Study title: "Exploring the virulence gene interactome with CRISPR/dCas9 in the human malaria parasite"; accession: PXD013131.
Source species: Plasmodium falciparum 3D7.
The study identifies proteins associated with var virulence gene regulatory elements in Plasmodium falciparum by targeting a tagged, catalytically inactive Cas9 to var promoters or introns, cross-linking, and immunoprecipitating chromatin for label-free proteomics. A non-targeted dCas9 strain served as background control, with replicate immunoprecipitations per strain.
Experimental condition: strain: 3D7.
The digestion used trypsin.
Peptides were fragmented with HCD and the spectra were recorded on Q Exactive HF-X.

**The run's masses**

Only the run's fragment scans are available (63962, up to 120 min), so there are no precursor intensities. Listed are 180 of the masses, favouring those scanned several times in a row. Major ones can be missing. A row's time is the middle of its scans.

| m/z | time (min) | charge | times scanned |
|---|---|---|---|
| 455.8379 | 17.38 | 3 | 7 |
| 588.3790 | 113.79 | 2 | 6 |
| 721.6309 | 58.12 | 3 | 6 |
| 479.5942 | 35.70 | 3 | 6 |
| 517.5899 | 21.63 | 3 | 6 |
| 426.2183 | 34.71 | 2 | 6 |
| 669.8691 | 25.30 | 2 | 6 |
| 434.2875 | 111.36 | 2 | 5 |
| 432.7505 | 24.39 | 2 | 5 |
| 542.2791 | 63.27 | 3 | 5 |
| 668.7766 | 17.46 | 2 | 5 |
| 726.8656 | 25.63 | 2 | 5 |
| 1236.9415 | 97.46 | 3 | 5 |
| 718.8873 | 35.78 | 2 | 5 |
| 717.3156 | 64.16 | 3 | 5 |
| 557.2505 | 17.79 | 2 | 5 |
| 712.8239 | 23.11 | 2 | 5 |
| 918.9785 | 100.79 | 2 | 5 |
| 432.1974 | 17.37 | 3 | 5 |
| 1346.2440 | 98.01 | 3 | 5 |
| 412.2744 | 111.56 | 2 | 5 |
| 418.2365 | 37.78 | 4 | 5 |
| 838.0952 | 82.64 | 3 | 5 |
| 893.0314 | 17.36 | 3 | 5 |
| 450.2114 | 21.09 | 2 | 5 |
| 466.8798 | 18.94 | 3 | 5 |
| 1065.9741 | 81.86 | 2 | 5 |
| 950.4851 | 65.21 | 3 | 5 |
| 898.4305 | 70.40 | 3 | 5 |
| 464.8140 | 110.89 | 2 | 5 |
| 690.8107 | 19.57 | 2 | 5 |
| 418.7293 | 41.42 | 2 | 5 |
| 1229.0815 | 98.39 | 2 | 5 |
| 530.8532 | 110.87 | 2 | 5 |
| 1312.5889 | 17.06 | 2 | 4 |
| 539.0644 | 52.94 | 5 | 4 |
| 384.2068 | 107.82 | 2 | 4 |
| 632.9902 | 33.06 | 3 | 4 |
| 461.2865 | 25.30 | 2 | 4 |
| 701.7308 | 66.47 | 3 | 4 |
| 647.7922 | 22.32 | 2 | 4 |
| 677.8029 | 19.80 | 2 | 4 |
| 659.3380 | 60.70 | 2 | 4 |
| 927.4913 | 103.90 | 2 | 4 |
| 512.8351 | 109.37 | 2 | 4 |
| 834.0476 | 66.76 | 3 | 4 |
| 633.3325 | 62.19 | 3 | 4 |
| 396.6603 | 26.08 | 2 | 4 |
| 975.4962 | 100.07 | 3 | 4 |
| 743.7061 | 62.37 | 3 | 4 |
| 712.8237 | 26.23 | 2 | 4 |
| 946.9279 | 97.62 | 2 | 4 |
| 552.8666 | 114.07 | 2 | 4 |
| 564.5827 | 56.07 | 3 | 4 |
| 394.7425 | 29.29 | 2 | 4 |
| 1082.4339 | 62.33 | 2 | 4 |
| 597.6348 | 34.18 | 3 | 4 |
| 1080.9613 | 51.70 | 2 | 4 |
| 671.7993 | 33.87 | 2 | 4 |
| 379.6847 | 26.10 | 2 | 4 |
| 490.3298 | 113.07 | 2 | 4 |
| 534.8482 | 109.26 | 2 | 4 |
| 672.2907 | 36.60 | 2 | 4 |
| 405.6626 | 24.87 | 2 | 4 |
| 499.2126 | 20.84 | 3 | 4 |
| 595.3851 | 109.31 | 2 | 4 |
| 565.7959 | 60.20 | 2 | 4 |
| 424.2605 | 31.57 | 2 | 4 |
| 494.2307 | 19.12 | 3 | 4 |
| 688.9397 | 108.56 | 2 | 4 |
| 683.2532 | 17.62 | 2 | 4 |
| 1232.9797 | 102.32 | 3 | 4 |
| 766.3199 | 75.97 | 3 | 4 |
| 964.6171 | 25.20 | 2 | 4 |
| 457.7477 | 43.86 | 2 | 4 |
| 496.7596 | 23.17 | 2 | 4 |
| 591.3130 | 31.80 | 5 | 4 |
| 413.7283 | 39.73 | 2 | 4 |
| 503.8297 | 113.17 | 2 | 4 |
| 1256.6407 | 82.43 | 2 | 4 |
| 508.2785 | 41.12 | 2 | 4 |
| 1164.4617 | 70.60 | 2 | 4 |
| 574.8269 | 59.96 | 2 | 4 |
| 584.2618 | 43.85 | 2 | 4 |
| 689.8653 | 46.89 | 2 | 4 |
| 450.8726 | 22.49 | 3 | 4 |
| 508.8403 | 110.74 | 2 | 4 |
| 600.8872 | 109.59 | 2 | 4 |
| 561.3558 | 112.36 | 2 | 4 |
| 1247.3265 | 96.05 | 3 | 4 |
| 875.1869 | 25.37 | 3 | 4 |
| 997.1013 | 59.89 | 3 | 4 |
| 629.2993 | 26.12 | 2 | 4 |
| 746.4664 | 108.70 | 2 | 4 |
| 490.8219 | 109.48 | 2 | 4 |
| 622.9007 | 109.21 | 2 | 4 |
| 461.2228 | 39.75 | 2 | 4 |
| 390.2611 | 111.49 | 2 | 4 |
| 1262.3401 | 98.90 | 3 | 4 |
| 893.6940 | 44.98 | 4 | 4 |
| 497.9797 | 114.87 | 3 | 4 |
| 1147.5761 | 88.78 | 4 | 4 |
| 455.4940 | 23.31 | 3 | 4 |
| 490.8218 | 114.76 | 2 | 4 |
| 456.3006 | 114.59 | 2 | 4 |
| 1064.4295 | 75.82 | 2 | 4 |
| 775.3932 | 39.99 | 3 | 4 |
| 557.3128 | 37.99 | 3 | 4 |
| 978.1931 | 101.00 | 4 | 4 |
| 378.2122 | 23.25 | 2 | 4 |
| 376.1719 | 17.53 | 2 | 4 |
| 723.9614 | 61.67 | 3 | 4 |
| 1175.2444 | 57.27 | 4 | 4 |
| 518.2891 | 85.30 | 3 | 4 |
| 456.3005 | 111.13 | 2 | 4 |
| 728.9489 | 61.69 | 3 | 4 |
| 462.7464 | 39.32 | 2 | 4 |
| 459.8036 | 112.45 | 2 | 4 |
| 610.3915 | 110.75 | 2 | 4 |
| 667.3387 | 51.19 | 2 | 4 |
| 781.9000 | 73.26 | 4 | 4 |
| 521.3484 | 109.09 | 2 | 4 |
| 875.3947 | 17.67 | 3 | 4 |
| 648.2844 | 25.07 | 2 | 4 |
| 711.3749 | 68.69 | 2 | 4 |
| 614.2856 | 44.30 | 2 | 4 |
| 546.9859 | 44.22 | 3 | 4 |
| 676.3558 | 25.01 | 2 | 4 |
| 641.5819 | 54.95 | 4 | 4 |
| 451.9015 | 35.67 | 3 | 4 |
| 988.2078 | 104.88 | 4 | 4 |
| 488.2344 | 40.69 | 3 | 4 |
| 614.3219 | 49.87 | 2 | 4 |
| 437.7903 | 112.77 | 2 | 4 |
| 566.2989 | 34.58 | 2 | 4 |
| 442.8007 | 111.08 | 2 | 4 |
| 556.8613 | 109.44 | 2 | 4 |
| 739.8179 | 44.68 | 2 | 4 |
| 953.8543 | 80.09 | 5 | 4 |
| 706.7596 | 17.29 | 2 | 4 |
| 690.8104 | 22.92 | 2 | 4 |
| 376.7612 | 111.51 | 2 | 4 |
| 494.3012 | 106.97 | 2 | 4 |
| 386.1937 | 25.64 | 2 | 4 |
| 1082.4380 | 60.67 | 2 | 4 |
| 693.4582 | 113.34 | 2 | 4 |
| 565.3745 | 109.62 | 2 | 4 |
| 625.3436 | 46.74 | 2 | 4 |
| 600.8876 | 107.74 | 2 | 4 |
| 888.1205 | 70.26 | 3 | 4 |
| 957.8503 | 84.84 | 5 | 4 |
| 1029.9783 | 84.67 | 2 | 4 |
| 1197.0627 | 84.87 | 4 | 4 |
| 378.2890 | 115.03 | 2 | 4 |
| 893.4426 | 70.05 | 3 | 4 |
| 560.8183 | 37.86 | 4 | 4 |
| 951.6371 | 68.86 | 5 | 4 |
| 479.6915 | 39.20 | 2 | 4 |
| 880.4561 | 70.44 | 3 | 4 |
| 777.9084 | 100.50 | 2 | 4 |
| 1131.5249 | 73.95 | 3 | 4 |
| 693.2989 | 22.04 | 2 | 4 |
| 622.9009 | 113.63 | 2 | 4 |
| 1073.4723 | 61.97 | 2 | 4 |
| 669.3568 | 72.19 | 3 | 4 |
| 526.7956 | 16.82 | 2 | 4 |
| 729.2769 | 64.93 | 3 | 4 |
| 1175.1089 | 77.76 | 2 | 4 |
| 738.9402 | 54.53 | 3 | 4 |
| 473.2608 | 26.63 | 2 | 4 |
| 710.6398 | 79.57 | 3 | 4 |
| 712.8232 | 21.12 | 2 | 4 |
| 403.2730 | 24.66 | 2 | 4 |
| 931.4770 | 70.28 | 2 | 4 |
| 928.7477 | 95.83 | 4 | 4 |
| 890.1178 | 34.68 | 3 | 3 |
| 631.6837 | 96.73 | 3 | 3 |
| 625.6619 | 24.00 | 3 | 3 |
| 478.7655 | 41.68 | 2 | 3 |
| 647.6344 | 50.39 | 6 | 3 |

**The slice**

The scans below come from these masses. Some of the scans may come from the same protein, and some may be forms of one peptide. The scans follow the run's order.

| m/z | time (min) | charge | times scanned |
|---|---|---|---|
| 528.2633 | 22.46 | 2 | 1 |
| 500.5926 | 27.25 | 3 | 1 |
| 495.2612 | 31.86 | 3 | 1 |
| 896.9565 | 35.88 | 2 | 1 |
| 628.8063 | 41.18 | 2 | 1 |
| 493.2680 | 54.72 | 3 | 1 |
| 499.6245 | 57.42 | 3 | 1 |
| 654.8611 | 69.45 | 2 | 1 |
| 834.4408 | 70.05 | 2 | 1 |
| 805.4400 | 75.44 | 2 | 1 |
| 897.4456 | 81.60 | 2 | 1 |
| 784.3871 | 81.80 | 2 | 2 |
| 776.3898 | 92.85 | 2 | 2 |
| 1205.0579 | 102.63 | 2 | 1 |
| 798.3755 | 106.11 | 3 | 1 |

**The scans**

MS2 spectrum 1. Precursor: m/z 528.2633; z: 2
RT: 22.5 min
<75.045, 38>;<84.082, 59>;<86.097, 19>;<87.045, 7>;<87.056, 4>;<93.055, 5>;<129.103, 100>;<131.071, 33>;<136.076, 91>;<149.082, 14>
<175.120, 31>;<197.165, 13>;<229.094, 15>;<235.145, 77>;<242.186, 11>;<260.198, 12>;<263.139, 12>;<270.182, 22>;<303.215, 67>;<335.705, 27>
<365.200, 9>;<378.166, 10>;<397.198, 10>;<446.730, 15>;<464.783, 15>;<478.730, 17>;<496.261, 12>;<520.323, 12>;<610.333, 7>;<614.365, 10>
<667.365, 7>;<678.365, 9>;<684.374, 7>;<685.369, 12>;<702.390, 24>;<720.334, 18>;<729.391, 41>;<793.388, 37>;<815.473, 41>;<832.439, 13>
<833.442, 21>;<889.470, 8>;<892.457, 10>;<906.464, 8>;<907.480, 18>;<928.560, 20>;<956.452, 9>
Best candidate: VYDM(ox)IDKR (very strong)
Source protein: RNA helicase (PF3D7_1468700, Q8IKF0)
Fragment matches:
y1: 175.120
y2: 303.215
y5: 678.365
y6: 793.388
y6 2+: 397.198
y7: 956.452
y7 2+: 478.730
b2: 263.139
b3: 378.166
y5-CH4SO: 614.365
y6-CH4SO: 729.391
y6-CH4SO 2+: 365.200
y7-CH4SO: 892.457
y7-CH4SO 2+: 446.730
a2: 235.145
prec-CH4SO 2+: 496.261
K-NH3 immonium: 84.082
L/I immonium: 86.097
Y immonium: 136.076

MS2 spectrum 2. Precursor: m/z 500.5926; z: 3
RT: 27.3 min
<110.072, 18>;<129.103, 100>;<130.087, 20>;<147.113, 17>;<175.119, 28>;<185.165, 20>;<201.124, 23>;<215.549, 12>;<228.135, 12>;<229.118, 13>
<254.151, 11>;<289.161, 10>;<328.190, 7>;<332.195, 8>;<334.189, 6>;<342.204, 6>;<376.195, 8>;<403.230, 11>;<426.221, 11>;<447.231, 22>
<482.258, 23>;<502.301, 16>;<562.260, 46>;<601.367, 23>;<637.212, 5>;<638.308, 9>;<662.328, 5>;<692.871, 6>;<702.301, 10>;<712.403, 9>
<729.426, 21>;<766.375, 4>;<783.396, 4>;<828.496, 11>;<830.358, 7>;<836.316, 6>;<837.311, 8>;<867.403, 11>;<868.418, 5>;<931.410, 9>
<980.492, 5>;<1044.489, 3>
Best candidate: KVDILTQEM(ox)HNR (very strong)
Source protein: RNA helicase (PF3D7_1468700, Q8IKF0)
Fragment matches:
y1: 175.119
y2: 289.161
y3: 426.221
y5: 702.301
y6: 830.358
y7: 931.410
y8: 1044.489
y7-CH4SO: 867.403
y8-CH4SO: 980.492
H immonium: 110.072

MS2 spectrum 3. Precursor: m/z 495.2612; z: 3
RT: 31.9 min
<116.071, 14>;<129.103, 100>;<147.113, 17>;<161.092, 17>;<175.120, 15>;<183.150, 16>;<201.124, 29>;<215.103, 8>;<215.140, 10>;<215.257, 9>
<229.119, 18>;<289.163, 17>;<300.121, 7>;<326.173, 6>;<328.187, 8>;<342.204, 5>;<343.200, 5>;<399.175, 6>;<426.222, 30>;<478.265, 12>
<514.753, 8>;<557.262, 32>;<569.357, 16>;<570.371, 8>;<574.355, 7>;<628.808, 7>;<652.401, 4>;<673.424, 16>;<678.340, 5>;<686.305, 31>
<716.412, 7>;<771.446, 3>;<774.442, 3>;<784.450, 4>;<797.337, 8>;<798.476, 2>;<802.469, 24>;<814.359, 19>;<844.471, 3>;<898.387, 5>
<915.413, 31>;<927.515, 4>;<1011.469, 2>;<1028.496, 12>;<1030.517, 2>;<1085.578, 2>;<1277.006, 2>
Relative to scan 2, this peptide measures about 15.99 Da lighter. Recurring here: that scan's y1, y2 and y3. Shifted by that mass: scan 2's y5 to 686.305, y6 to 814.359, y7 to 915.413, y8 to 1028.496.
Best candidate: KVDILTQEMHNR (very strong)
Source protein: RNA helicase (PF3D7_1468700, Q8IKF0)
Fragment matches:
y1: 175.120
y2: 289.163
y3: 426.222
y4: 557.262
y5: 686.305
y6: 814.359
y7: 915.413
y8: 1028.496
y8 2+: 514.753
y10 2+: 628.808
y11 2+: 678.340
b3: 343.200
b7: 798.476
b8: 927.515
y6-NH3: 797.337
y6-NH3 2+: 399.175
y7-NH3: 898.387
y8-NH3: 1011.469
b3-NH3: 326.173
b6-H2O: 652.401
DI-CO internal: 201.124
VD internal: 215.103
LT internal: 215.140
DI internal: 229.119
VDI internal: 328.187
DIL internal: 342.204

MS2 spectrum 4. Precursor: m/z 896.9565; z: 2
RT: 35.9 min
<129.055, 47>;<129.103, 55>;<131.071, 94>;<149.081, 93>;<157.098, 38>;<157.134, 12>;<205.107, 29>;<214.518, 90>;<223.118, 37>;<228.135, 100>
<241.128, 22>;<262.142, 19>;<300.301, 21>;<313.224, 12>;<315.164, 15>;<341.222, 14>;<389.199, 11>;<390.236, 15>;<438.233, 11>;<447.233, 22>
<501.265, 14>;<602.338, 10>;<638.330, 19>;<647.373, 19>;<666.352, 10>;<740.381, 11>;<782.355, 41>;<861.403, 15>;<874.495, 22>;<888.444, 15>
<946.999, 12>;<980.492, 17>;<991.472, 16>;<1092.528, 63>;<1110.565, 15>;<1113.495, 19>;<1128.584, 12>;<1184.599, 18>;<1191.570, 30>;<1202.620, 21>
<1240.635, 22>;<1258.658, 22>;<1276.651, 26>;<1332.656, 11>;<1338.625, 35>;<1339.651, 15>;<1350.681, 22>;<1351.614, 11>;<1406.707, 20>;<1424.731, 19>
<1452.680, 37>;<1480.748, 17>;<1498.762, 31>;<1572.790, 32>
Best candidate: GVAINFVTNDDKEKDK (very strong)
Source protein: RNA helicase (PF3D7_1468700, Q8IKF0)
Fragment matches:
y2: 262.142
y3: 390.236
y5: 647.373
y8: 991.472
y9: 1092.528
y10: 1191.570
y12: 1452.680
b2: 157.098
b3: 228.135
b4: 341.222
b6: 602.338
y4-H2O: 501.265
b5-NH3: 438.233
a2: 129.103
a4: 313.224
prec-NH3 2+: 888.444
VTN internal: 315.164

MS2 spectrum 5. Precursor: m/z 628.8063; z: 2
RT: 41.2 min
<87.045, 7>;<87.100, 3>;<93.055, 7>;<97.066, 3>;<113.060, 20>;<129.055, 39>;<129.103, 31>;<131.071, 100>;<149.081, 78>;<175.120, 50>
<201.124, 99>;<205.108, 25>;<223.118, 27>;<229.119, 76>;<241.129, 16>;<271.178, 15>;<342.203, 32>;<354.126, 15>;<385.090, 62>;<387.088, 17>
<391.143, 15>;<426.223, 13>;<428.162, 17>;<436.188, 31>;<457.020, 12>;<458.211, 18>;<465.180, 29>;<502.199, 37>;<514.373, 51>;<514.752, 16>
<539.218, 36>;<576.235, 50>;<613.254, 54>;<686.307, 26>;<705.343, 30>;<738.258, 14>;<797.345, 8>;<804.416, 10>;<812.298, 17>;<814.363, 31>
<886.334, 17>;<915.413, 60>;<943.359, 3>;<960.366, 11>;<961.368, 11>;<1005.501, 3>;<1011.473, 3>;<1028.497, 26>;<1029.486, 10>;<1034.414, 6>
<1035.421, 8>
Compared with scan 3, the neutral mass is about 227.16 Da lighter. Recurring here: scan 3's y1, y3, y5, y6, y7, y8 and y8 2+.
Best candidate: DILTQEMHNR (very strong)
Source protein: RNA helicase (PF3D7_1468700, Q8IKF0)
Fragment matches:
y1: 175.120
y3: 426.223
y5: 686.307
y6: 814.363
y7: 915.413
y7 2+: 458.211
y8: 1028.497
y8 2+: 514.752
b2: 229.119
b3: 342.203
y6-NH3: 797.345
y8-NH3: 1011.473
a2: 201.124

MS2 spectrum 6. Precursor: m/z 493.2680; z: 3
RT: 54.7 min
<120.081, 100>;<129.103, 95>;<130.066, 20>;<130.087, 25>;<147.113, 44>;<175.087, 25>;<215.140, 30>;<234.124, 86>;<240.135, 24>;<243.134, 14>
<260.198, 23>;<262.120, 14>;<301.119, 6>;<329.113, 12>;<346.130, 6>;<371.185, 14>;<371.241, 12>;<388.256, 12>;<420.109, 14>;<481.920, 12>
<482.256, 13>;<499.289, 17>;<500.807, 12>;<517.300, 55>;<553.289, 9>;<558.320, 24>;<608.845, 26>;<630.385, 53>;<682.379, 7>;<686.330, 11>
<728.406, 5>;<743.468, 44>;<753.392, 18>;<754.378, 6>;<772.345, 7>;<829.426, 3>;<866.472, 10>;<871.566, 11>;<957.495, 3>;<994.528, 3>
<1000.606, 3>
Best candidate: NFTDEKLIEQLK (very strong)
Source protein: acetate--CoA ligase (PF3D7_0627800, C6KTB4)
Fragment matches:
y1: 147.113
y2: 260.198
y3: 388.256
y4: 517.300
y5: 630.385
y6: 743.468
y7: 871.566
y8: 1000.606
y8 2+: 500.807
y9 2+: 558.320
y10 2+: 608.845
y11 2+: 682.379
b2: 262.120
y1-H2O: 129.103
y1-NH3: 130.087
y4-H2O: 499.289
a2: 234.124
IE-CO internal: 215.140
IE internal: 243.134
F immonium: 120.081

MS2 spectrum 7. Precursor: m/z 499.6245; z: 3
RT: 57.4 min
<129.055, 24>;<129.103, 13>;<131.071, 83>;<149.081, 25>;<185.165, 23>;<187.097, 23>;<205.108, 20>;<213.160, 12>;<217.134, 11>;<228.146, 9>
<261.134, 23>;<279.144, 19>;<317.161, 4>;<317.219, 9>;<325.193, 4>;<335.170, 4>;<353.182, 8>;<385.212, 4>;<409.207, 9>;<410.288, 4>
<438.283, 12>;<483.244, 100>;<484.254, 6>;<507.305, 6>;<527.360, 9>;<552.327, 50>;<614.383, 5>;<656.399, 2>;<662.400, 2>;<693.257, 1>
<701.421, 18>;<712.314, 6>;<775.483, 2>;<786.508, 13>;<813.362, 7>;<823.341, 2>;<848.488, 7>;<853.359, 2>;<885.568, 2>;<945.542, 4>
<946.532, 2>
Best candidate: RAPLNPFSSPILGK (very strong)
Source protein: Rhomboid-like protease (PF3D7_0506900, Q8I433)
Fragment matches:
y3: 317.219
y5: 527.360
y6: 614.383
y7: 701.421
y8: 848.488
y9: 945.542
b2: 228.146
b4: 438.283
b5: 552.327
y1-H2O: 129.103
a4: 410.288
SSPI internal: 385.212

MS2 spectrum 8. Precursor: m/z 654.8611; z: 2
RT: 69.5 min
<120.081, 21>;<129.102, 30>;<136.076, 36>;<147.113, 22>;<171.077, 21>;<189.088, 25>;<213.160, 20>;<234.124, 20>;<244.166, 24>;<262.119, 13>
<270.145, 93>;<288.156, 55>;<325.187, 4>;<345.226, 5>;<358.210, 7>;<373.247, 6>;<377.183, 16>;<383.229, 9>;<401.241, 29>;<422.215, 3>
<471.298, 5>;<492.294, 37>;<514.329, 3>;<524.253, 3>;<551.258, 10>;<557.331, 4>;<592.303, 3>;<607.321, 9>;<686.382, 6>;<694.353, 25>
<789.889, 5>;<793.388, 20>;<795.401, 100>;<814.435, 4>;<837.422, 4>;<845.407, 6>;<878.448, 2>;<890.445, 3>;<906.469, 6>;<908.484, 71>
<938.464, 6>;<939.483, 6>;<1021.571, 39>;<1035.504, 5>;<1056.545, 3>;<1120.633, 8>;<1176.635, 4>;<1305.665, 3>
Best candidate: STVLITSDFGLR (very strong)
Source protein: acetate--CoA ligase (PF3D7_0627800, C6KTB4)
Fragment matches:
y3: 345.226
y4: 492.294
y5: 607.321
y6: 694.353
y7: 795.401
y8: 908.484
y9: 1021.571
y10: 1120.633
b2: 189.088
b3: 288.156
b4: 401.241
b5: 514.329
b2-H2O: 171.077
b3-H2O: 270.145
b4-H2O: 383.229
a4: 373.247
VL internal: 213.160
F immonium: 120.081

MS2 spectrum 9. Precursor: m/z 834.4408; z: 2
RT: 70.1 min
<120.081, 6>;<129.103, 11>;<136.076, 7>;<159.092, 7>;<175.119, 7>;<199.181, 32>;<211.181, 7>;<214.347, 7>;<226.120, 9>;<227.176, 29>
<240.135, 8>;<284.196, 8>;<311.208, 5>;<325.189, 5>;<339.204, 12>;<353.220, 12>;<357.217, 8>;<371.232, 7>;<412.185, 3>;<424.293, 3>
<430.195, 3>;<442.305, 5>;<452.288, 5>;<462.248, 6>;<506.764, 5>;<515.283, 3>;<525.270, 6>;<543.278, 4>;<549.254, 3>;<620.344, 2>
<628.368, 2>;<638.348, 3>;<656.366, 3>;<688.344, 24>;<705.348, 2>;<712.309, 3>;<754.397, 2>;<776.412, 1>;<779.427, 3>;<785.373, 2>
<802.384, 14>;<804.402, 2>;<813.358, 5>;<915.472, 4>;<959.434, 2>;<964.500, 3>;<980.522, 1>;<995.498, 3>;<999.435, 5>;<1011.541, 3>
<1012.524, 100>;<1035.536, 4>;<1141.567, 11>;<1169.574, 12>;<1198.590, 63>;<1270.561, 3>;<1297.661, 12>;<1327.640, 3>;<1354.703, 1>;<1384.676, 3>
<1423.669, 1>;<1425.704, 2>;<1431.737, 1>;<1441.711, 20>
Best candidate: ILGSVGEPINPETWR (very strong)
Source protein: acetate--CoA ligase (PF3D7_0627800, C6KTB4)
Fragment matches:
y1: 175.119
y3: 462.248
y5: 688.344
y6: 802.384
y7: 915.472
y8: 1012.524
y8 2+: 506.764
y9: 1141.567
y10: 1198.590
y11: 1297.661
y12: 1384.676
y13: 1441.711
b2: 227.176
b3: 284.196
b4: 371.232
b7: 656.366
y8-NH3: 995.498
b4-H2O: 353.220
b5-H2O: 452.288
b7-H2O: 638.348
a2: 199.181
a7: 628.368
PIN internal: 325.189
LGSV internal: 357.217
W immonium: 159.092

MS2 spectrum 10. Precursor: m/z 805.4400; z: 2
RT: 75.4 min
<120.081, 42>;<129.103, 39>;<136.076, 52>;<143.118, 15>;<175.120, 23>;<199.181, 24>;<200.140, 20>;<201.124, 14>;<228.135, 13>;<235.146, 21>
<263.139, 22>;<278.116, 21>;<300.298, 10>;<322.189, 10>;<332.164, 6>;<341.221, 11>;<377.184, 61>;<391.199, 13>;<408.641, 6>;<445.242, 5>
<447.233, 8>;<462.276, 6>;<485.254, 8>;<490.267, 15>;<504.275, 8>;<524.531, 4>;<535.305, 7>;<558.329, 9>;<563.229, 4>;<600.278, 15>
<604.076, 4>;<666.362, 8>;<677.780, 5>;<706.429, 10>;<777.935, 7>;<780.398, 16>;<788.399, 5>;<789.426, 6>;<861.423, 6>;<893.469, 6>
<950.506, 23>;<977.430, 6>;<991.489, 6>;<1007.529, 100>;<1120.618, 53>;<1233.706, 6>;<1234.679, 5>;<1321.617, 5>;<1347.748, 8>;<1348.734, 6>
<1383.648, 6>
Best candidate: VYNLLGGLNTNYIR (very strong)
Source protein: Rhomboid-like protease (PF3D7_0506900, Q8I433)
Fragment matches:
y1: 175.120
y5: 666.362
y6: 780.398
y8: 950.506
y9: 1007.529
y9 2+: 504.275
y10: 1120.618
y11: 1233.706
y12: 1347.748
b2: 263.139
b3: 377.184
b4: 490.267
a2: 235.146
a4: 462.276
NL-CO internal: 200.140
NL internal: 228.135
YN internal: 278.116
NLL internal: 341.221
YNL internal: 391.199
Y immonium: 136.076

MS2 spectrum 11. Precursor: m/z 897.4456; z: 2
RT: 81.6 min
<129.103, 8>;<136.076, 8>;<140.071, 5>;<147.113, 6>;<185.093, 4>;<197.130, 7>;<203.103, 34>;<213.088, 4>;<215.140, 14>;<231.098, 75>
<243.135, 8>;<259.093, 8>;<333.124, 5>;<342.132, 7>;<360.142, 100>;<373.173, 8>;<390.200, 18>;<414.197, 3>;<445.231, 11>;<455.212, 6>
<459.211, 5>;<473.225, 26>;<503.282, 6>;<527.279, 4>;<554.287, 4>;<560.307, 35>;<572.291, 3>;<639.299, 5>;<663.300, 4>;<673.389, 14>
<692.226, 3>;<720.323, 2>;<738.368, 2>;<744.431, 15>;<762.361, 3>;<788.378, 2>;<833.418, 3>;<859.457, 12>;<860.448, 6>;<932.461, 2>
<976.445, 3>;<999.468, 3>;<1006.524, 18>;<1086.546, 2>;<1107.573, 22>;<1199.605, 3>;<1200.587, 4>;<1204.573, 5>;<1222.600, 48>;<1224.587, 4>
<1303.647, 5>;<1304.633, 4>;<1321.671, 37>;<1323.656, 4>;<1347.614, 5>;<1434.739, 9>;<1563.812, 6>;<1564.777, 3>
Best candidate: TEEIVDTFDALGLNEK (very strong)
Source protein: RNA helicase (PF3D7_1468700, Q8IKF0)
Fragment matches:
y1: 147.113
y3: 390.200
y4: 503.282
y5: 560.307
y6: 673.389
y7: 744.431
y8: 859.457
y9: 1006.524
y10: 1107.573
y10 2+: 554.287
y11: 1222.600
y12: 1321.671
y13: 1434.739
y14: 1563.812
b2: 231.098
b3: 360.142
b4: 473.225
b5: 572.291
b7: 788.378
y1-H2O: 129.103
y3-NH3: 373.173
y12-H2O: 1303.647
y12-NH3: 1304.633
b2-H2O: 213.088
b3-H2O: 342.132
b4-H2O: 455.212
a2: 203.103
a4: 445.231
EI-CO internal: 215.140
EI internal: 243.135
EE internal: 259.093
GLNE internal: 414.197

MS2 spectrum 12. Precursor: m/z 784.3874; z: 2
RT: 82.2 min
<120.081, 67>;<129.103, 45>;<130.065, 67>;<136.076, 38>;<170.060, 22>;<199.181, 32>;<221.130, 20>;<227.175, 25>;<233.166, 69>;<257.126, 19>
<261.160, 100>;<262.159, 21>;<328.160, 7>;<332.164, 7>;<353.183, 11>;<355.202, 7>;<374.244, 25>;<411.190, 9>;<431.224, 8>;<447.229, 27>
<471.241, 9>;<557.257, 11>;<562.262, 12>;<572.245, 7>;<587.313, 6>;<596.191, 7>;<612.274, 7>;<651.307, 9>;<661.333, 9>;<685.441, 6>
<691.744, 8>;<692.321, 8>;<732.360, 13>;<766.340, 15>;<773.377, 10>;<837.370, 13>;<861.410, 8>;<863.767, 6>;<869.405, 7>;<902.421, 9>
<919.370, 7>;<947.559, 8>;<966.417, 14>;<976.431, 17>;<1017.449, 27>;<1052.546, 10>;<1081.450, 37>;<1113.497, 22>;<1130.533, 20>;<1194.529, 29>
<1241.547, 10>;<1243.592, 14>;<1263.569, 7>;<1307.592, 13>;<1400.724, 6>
Best candidate: LFILDEADEM(ox)LSR (very strong)
Source protein: RNA helicase (PF3D7_1468700, Q8IKF0)
Fragment matches:
y5: 651.307
y6: 766.340
y7: 837.370
y8: 966.417
y9: 1081.450
y10: 1194.529
b2: 261.160
b3: 374.244
y5-CH4SO: 587.313
y7-CH4SO: 773.377
y8-CH4SO: 902.421
y9-CH4SO: 1017.449
y10-CH4SO: 1130.533
a2: 233.166
ILDE internal: 471.241
F immonium: 120.081

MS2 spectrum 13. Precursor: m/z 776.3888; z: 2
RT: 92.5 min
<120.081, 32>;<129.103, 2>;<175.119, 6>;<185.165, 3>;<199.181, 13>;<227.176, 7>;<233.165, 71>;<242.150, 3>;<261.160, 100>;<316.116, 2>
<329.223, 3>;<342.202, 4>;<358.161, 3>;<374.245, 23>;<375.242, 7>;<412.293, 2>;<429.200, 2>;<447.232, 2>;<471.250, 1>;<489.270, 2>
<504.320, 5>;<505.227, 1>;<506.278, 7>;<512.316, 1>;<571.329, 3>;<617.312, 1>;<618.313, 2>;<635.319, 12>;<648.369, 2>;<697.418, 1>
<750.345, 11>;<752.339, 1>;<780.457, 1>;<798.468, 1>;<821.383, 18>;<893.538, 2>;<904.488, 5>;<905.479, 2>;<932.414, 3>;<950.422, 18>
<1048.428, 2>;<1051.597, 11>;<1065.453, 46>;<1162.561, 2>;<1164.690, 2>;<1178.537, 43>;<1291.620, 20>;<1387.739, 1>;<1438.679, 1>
Against scan 12, this peptide measures about 16.00 Da lighter. Shared peaks include that scan's b2 and b3. Shifted by that mass: scan 12's y5 to 635.319, y6 to 750.345, y7 to 821.383, y8 to 950.422, y9 to 1065.453.
Best candidate: LFILDEADEMLSR (very strong)
Source protein: RNA helicase (PF3D7_1468700, Q8IKF0)
Fragment matches:
y1: 175.119
y4: 506.278
y5: 635.319
y6: 750.345
y7: 821.383
y8: 950.422
y9: 1065.453
y10: 1178.537
y11: 1291.620
y12: 1438.679
b2: 261.160
b3: 374.245
y5-H2O: 617.312
y8-H2O: 932.414
y9-NH3: 1048.428
a2: 233.165
IL-CO internal: 199.181
IL internal: 227.176
DEA internal: 316.116
ILD internal: 342.202
LDE internal: 358.161
LDEA internal: 429.200
FILD internal: 489.270
F immonium: 120.081

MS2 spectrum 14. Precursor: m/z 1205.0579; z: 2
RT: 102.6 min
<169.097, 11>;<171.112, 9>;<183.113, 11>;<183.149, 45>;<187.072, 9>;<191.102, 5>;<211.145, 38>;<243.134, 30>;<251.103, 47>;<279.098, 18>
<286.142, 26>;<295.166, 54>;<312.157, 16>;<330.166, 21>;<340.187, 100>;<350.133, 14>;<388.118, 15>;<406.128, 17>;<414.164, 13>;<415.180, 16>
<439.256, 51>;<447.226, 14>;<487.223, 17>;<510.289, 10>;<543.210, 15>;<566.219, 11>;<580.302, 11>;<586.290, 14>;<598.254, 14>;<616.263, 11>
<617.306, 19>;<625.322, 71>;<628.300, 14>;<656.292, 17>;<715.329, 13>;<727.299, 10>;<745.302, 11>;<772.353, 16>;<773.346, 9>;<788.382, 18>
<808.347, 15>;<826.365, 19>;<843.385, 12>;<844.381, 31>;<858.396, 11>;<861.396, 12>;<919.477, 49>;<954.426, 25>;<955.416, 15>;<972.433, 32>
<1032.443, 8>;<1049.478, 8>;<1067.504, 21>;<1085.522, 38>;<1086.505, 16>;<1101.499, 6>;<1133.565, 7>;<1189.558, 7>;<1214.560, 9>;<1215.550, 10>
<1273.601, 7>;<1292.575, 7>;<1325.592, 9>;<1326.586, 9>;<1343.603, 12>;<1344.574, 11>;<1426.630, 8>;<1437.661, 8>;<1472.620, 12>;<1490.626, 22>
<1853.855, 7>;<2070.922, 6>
Best candidate: IESYYSTQIEEM(ox)PLEVADYL (very strong)
Source protein: RNA helicase (PF3D7_1468700, Q8IKF0)
Fragment matches:
y2: 295.166
y5: 580.302
y8: 919.477
b2: 243.134
b3: 330.166
b5: 656.292
b7: 844.381
b8: 972.433
b9: 1085.522
b10: 1214.560
b11: 1343.603
b12: 1490.626
b3-H2O: 312.157
b7-H2O: 826.365
b8-H2O: 954.426
b8-NH3: 955.416
b9-H2O: 1067.504
b11-H2O: 1325.592
b11-NH3: 1326.586
b12-H2O: 1472.620
a5: 628.300
VAD internal: 286.142
PLE internal: 340.187
ADY internal: 350.133
EEM(ox)-H2O internal: 388.118
EEM(ox) internal: 406.128
SYY internal: 414.164
EVAD internal: 415.180
PLEV internal: 439.256
EM(ox)PL internal: 487.223
ESYY internal: 543.210
PLEVAD internal: 625.322

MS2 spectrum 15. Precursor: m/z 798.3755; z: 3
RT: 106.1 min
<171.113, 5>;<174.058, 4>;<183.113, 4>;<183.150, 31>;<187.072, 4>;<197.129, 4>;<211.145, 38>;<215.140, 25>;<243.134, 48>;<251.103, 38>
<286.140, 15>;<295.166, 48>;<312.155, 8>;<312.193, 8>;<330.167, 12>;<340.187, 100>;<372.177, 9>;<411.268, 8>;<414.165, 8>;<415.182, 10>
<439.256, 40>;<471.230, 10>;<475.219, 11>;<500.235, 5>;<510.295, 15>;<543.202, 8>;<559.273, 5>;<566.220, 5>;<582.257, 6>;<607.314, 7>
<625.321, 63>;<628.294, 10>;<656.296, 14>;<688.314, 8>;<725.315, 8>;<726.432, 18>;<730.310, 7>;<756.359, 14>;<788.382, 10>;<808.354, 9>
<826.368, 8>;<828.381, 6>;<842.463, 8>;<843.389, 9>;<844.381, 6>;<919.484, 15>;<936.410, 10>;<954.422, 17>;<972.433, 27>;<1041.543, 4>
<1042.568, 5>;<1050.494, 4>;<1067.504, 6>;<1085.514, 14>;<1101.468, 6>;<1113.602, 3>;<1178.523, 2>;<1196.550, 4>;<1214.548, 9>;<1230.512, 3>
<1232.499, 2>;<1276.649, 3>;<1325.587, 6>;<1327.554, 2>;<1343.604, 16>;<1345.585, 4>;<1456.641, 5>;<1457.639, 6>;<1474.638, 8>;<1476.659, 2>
Against scan 14, this peptide measures about 16.00 Da lighter. Shared peaks include scan 14's b5, b7, b8, b9, b10, b11, y2 and y8. Moved by the same mass: that scan's b12 to 1474.638.
Best candidate: IESYYSTQIEEMPLEVADYL (very strong)
Source protein: RNA helicase (PF3D7_1468700, Q8IKF0)
Fragment matches:
y2: 295.166
y8: 919.484
b2: 243.134
b3: 330.167
b5: 656.296
b7: 844.381
b8: 972.433
b9: 1085.514
b10: 1214.548
b11: 1343.604
b12: 1474.638
b3-H2O: 312.155
b4-H2O: 475.219
b6-H2O: 725.315
b7-H2O: 826.368
b8-H2O: 954.422
b9-H2O: 1067.504
b10-H2O: 1196.550
b11-H2O: 1325.587
b12-H2O: 1456.641
b12-NH3: 1457.639
a2: 215.140
VAD internal: 286.140
PLE internal: 340.187
IEE internal: 372.177
SYY internal: 414.165
EVAD internal: 415.182
PLEV internal: 439.256
EMPL internal: 471.230
QIEE internal: 500.235
PLEVA internal: 510.295
PLEVAD internal: 625.321

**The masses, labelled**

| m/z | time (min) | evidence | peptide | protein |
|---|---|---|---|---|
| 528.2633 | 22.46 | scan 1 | VYDM(ox)IDKR | RNA helicase (Q8IKF0) |
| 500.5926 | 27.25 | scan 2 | KVDILTQEM(ox)HNR | RNA helicase (Q8IKF0) |
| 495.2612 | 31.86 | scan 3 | KVDILTQEMHNR | RNA helicase (Q8IKF0) |
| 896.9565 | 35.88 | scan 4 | GVAINFVTNDDKEKDK | RNA helicase (Q8IKF0) |
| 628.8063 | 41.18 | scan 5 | DILTQEMHNR | RNA helicase (Q8IKF0) |
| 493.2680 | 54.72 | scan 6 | NFTDEKLIEQLK | acetate--CoA ligase (C6KTB4) |
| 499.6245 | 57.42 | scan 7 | RAPLNPFSSPILGK | Rhomboid-like protease (Q8I433) |
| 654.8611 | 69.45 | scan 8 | STVLITSDFGLR | acetate--CoA ligase (C6KTB4) |
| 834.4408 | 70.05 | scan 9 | ILGSVGEPINPETWR | acetate--CoA ligase (C6KTB4) |
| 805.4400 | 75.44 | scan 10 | VYNLLGGLNTNYIR | Rhomboid-like protease (Q8I433) |
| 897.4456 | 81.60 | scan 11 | TEEIVDTFDALGLNEK | RNA helicase (Q8IKF0) |
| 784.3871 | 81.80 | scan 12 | LFILDEADEM(ox)LSR | RNA helicase (Q8IKF0) |
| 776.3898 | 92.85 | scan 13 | LFILDEADEMLSR | RNA helicase (Q8IKF0) |
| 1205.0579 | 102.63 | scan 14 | IESYYSTQIEEM(ox)PLEVADYL | RNA helicase (Q8IKF0) |
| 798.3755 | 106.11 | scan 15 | IESYYSTQIEEMPLEVADYL | RNA helicase (Q8IKF0) |

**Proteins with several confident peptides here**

- Scans 1, 2, 3, 4, 5, 11, 12, 13, 14 and 15: 7 peptides of RNA helicase (PF3D7_1468700, Q8IKF0). These scans cover residues 18-33, 152-159, 168-180, 274-285, 360-375 and 379-398 of its 398 residues.
- Scans 6, 8 and 9: 3 peptides of acetate--CoA ligase (PF3D7_0627800, C6KTB4). These scans cover residues 214-225, 674-688 and 908-919 of its 997 residues.
- Scans 7 and 10: 2 peptides of Rhomboid-like protease (PF3D7_0506900, Q8I433). These scans cover residues 297-310 and 441-454 of its 759 residues.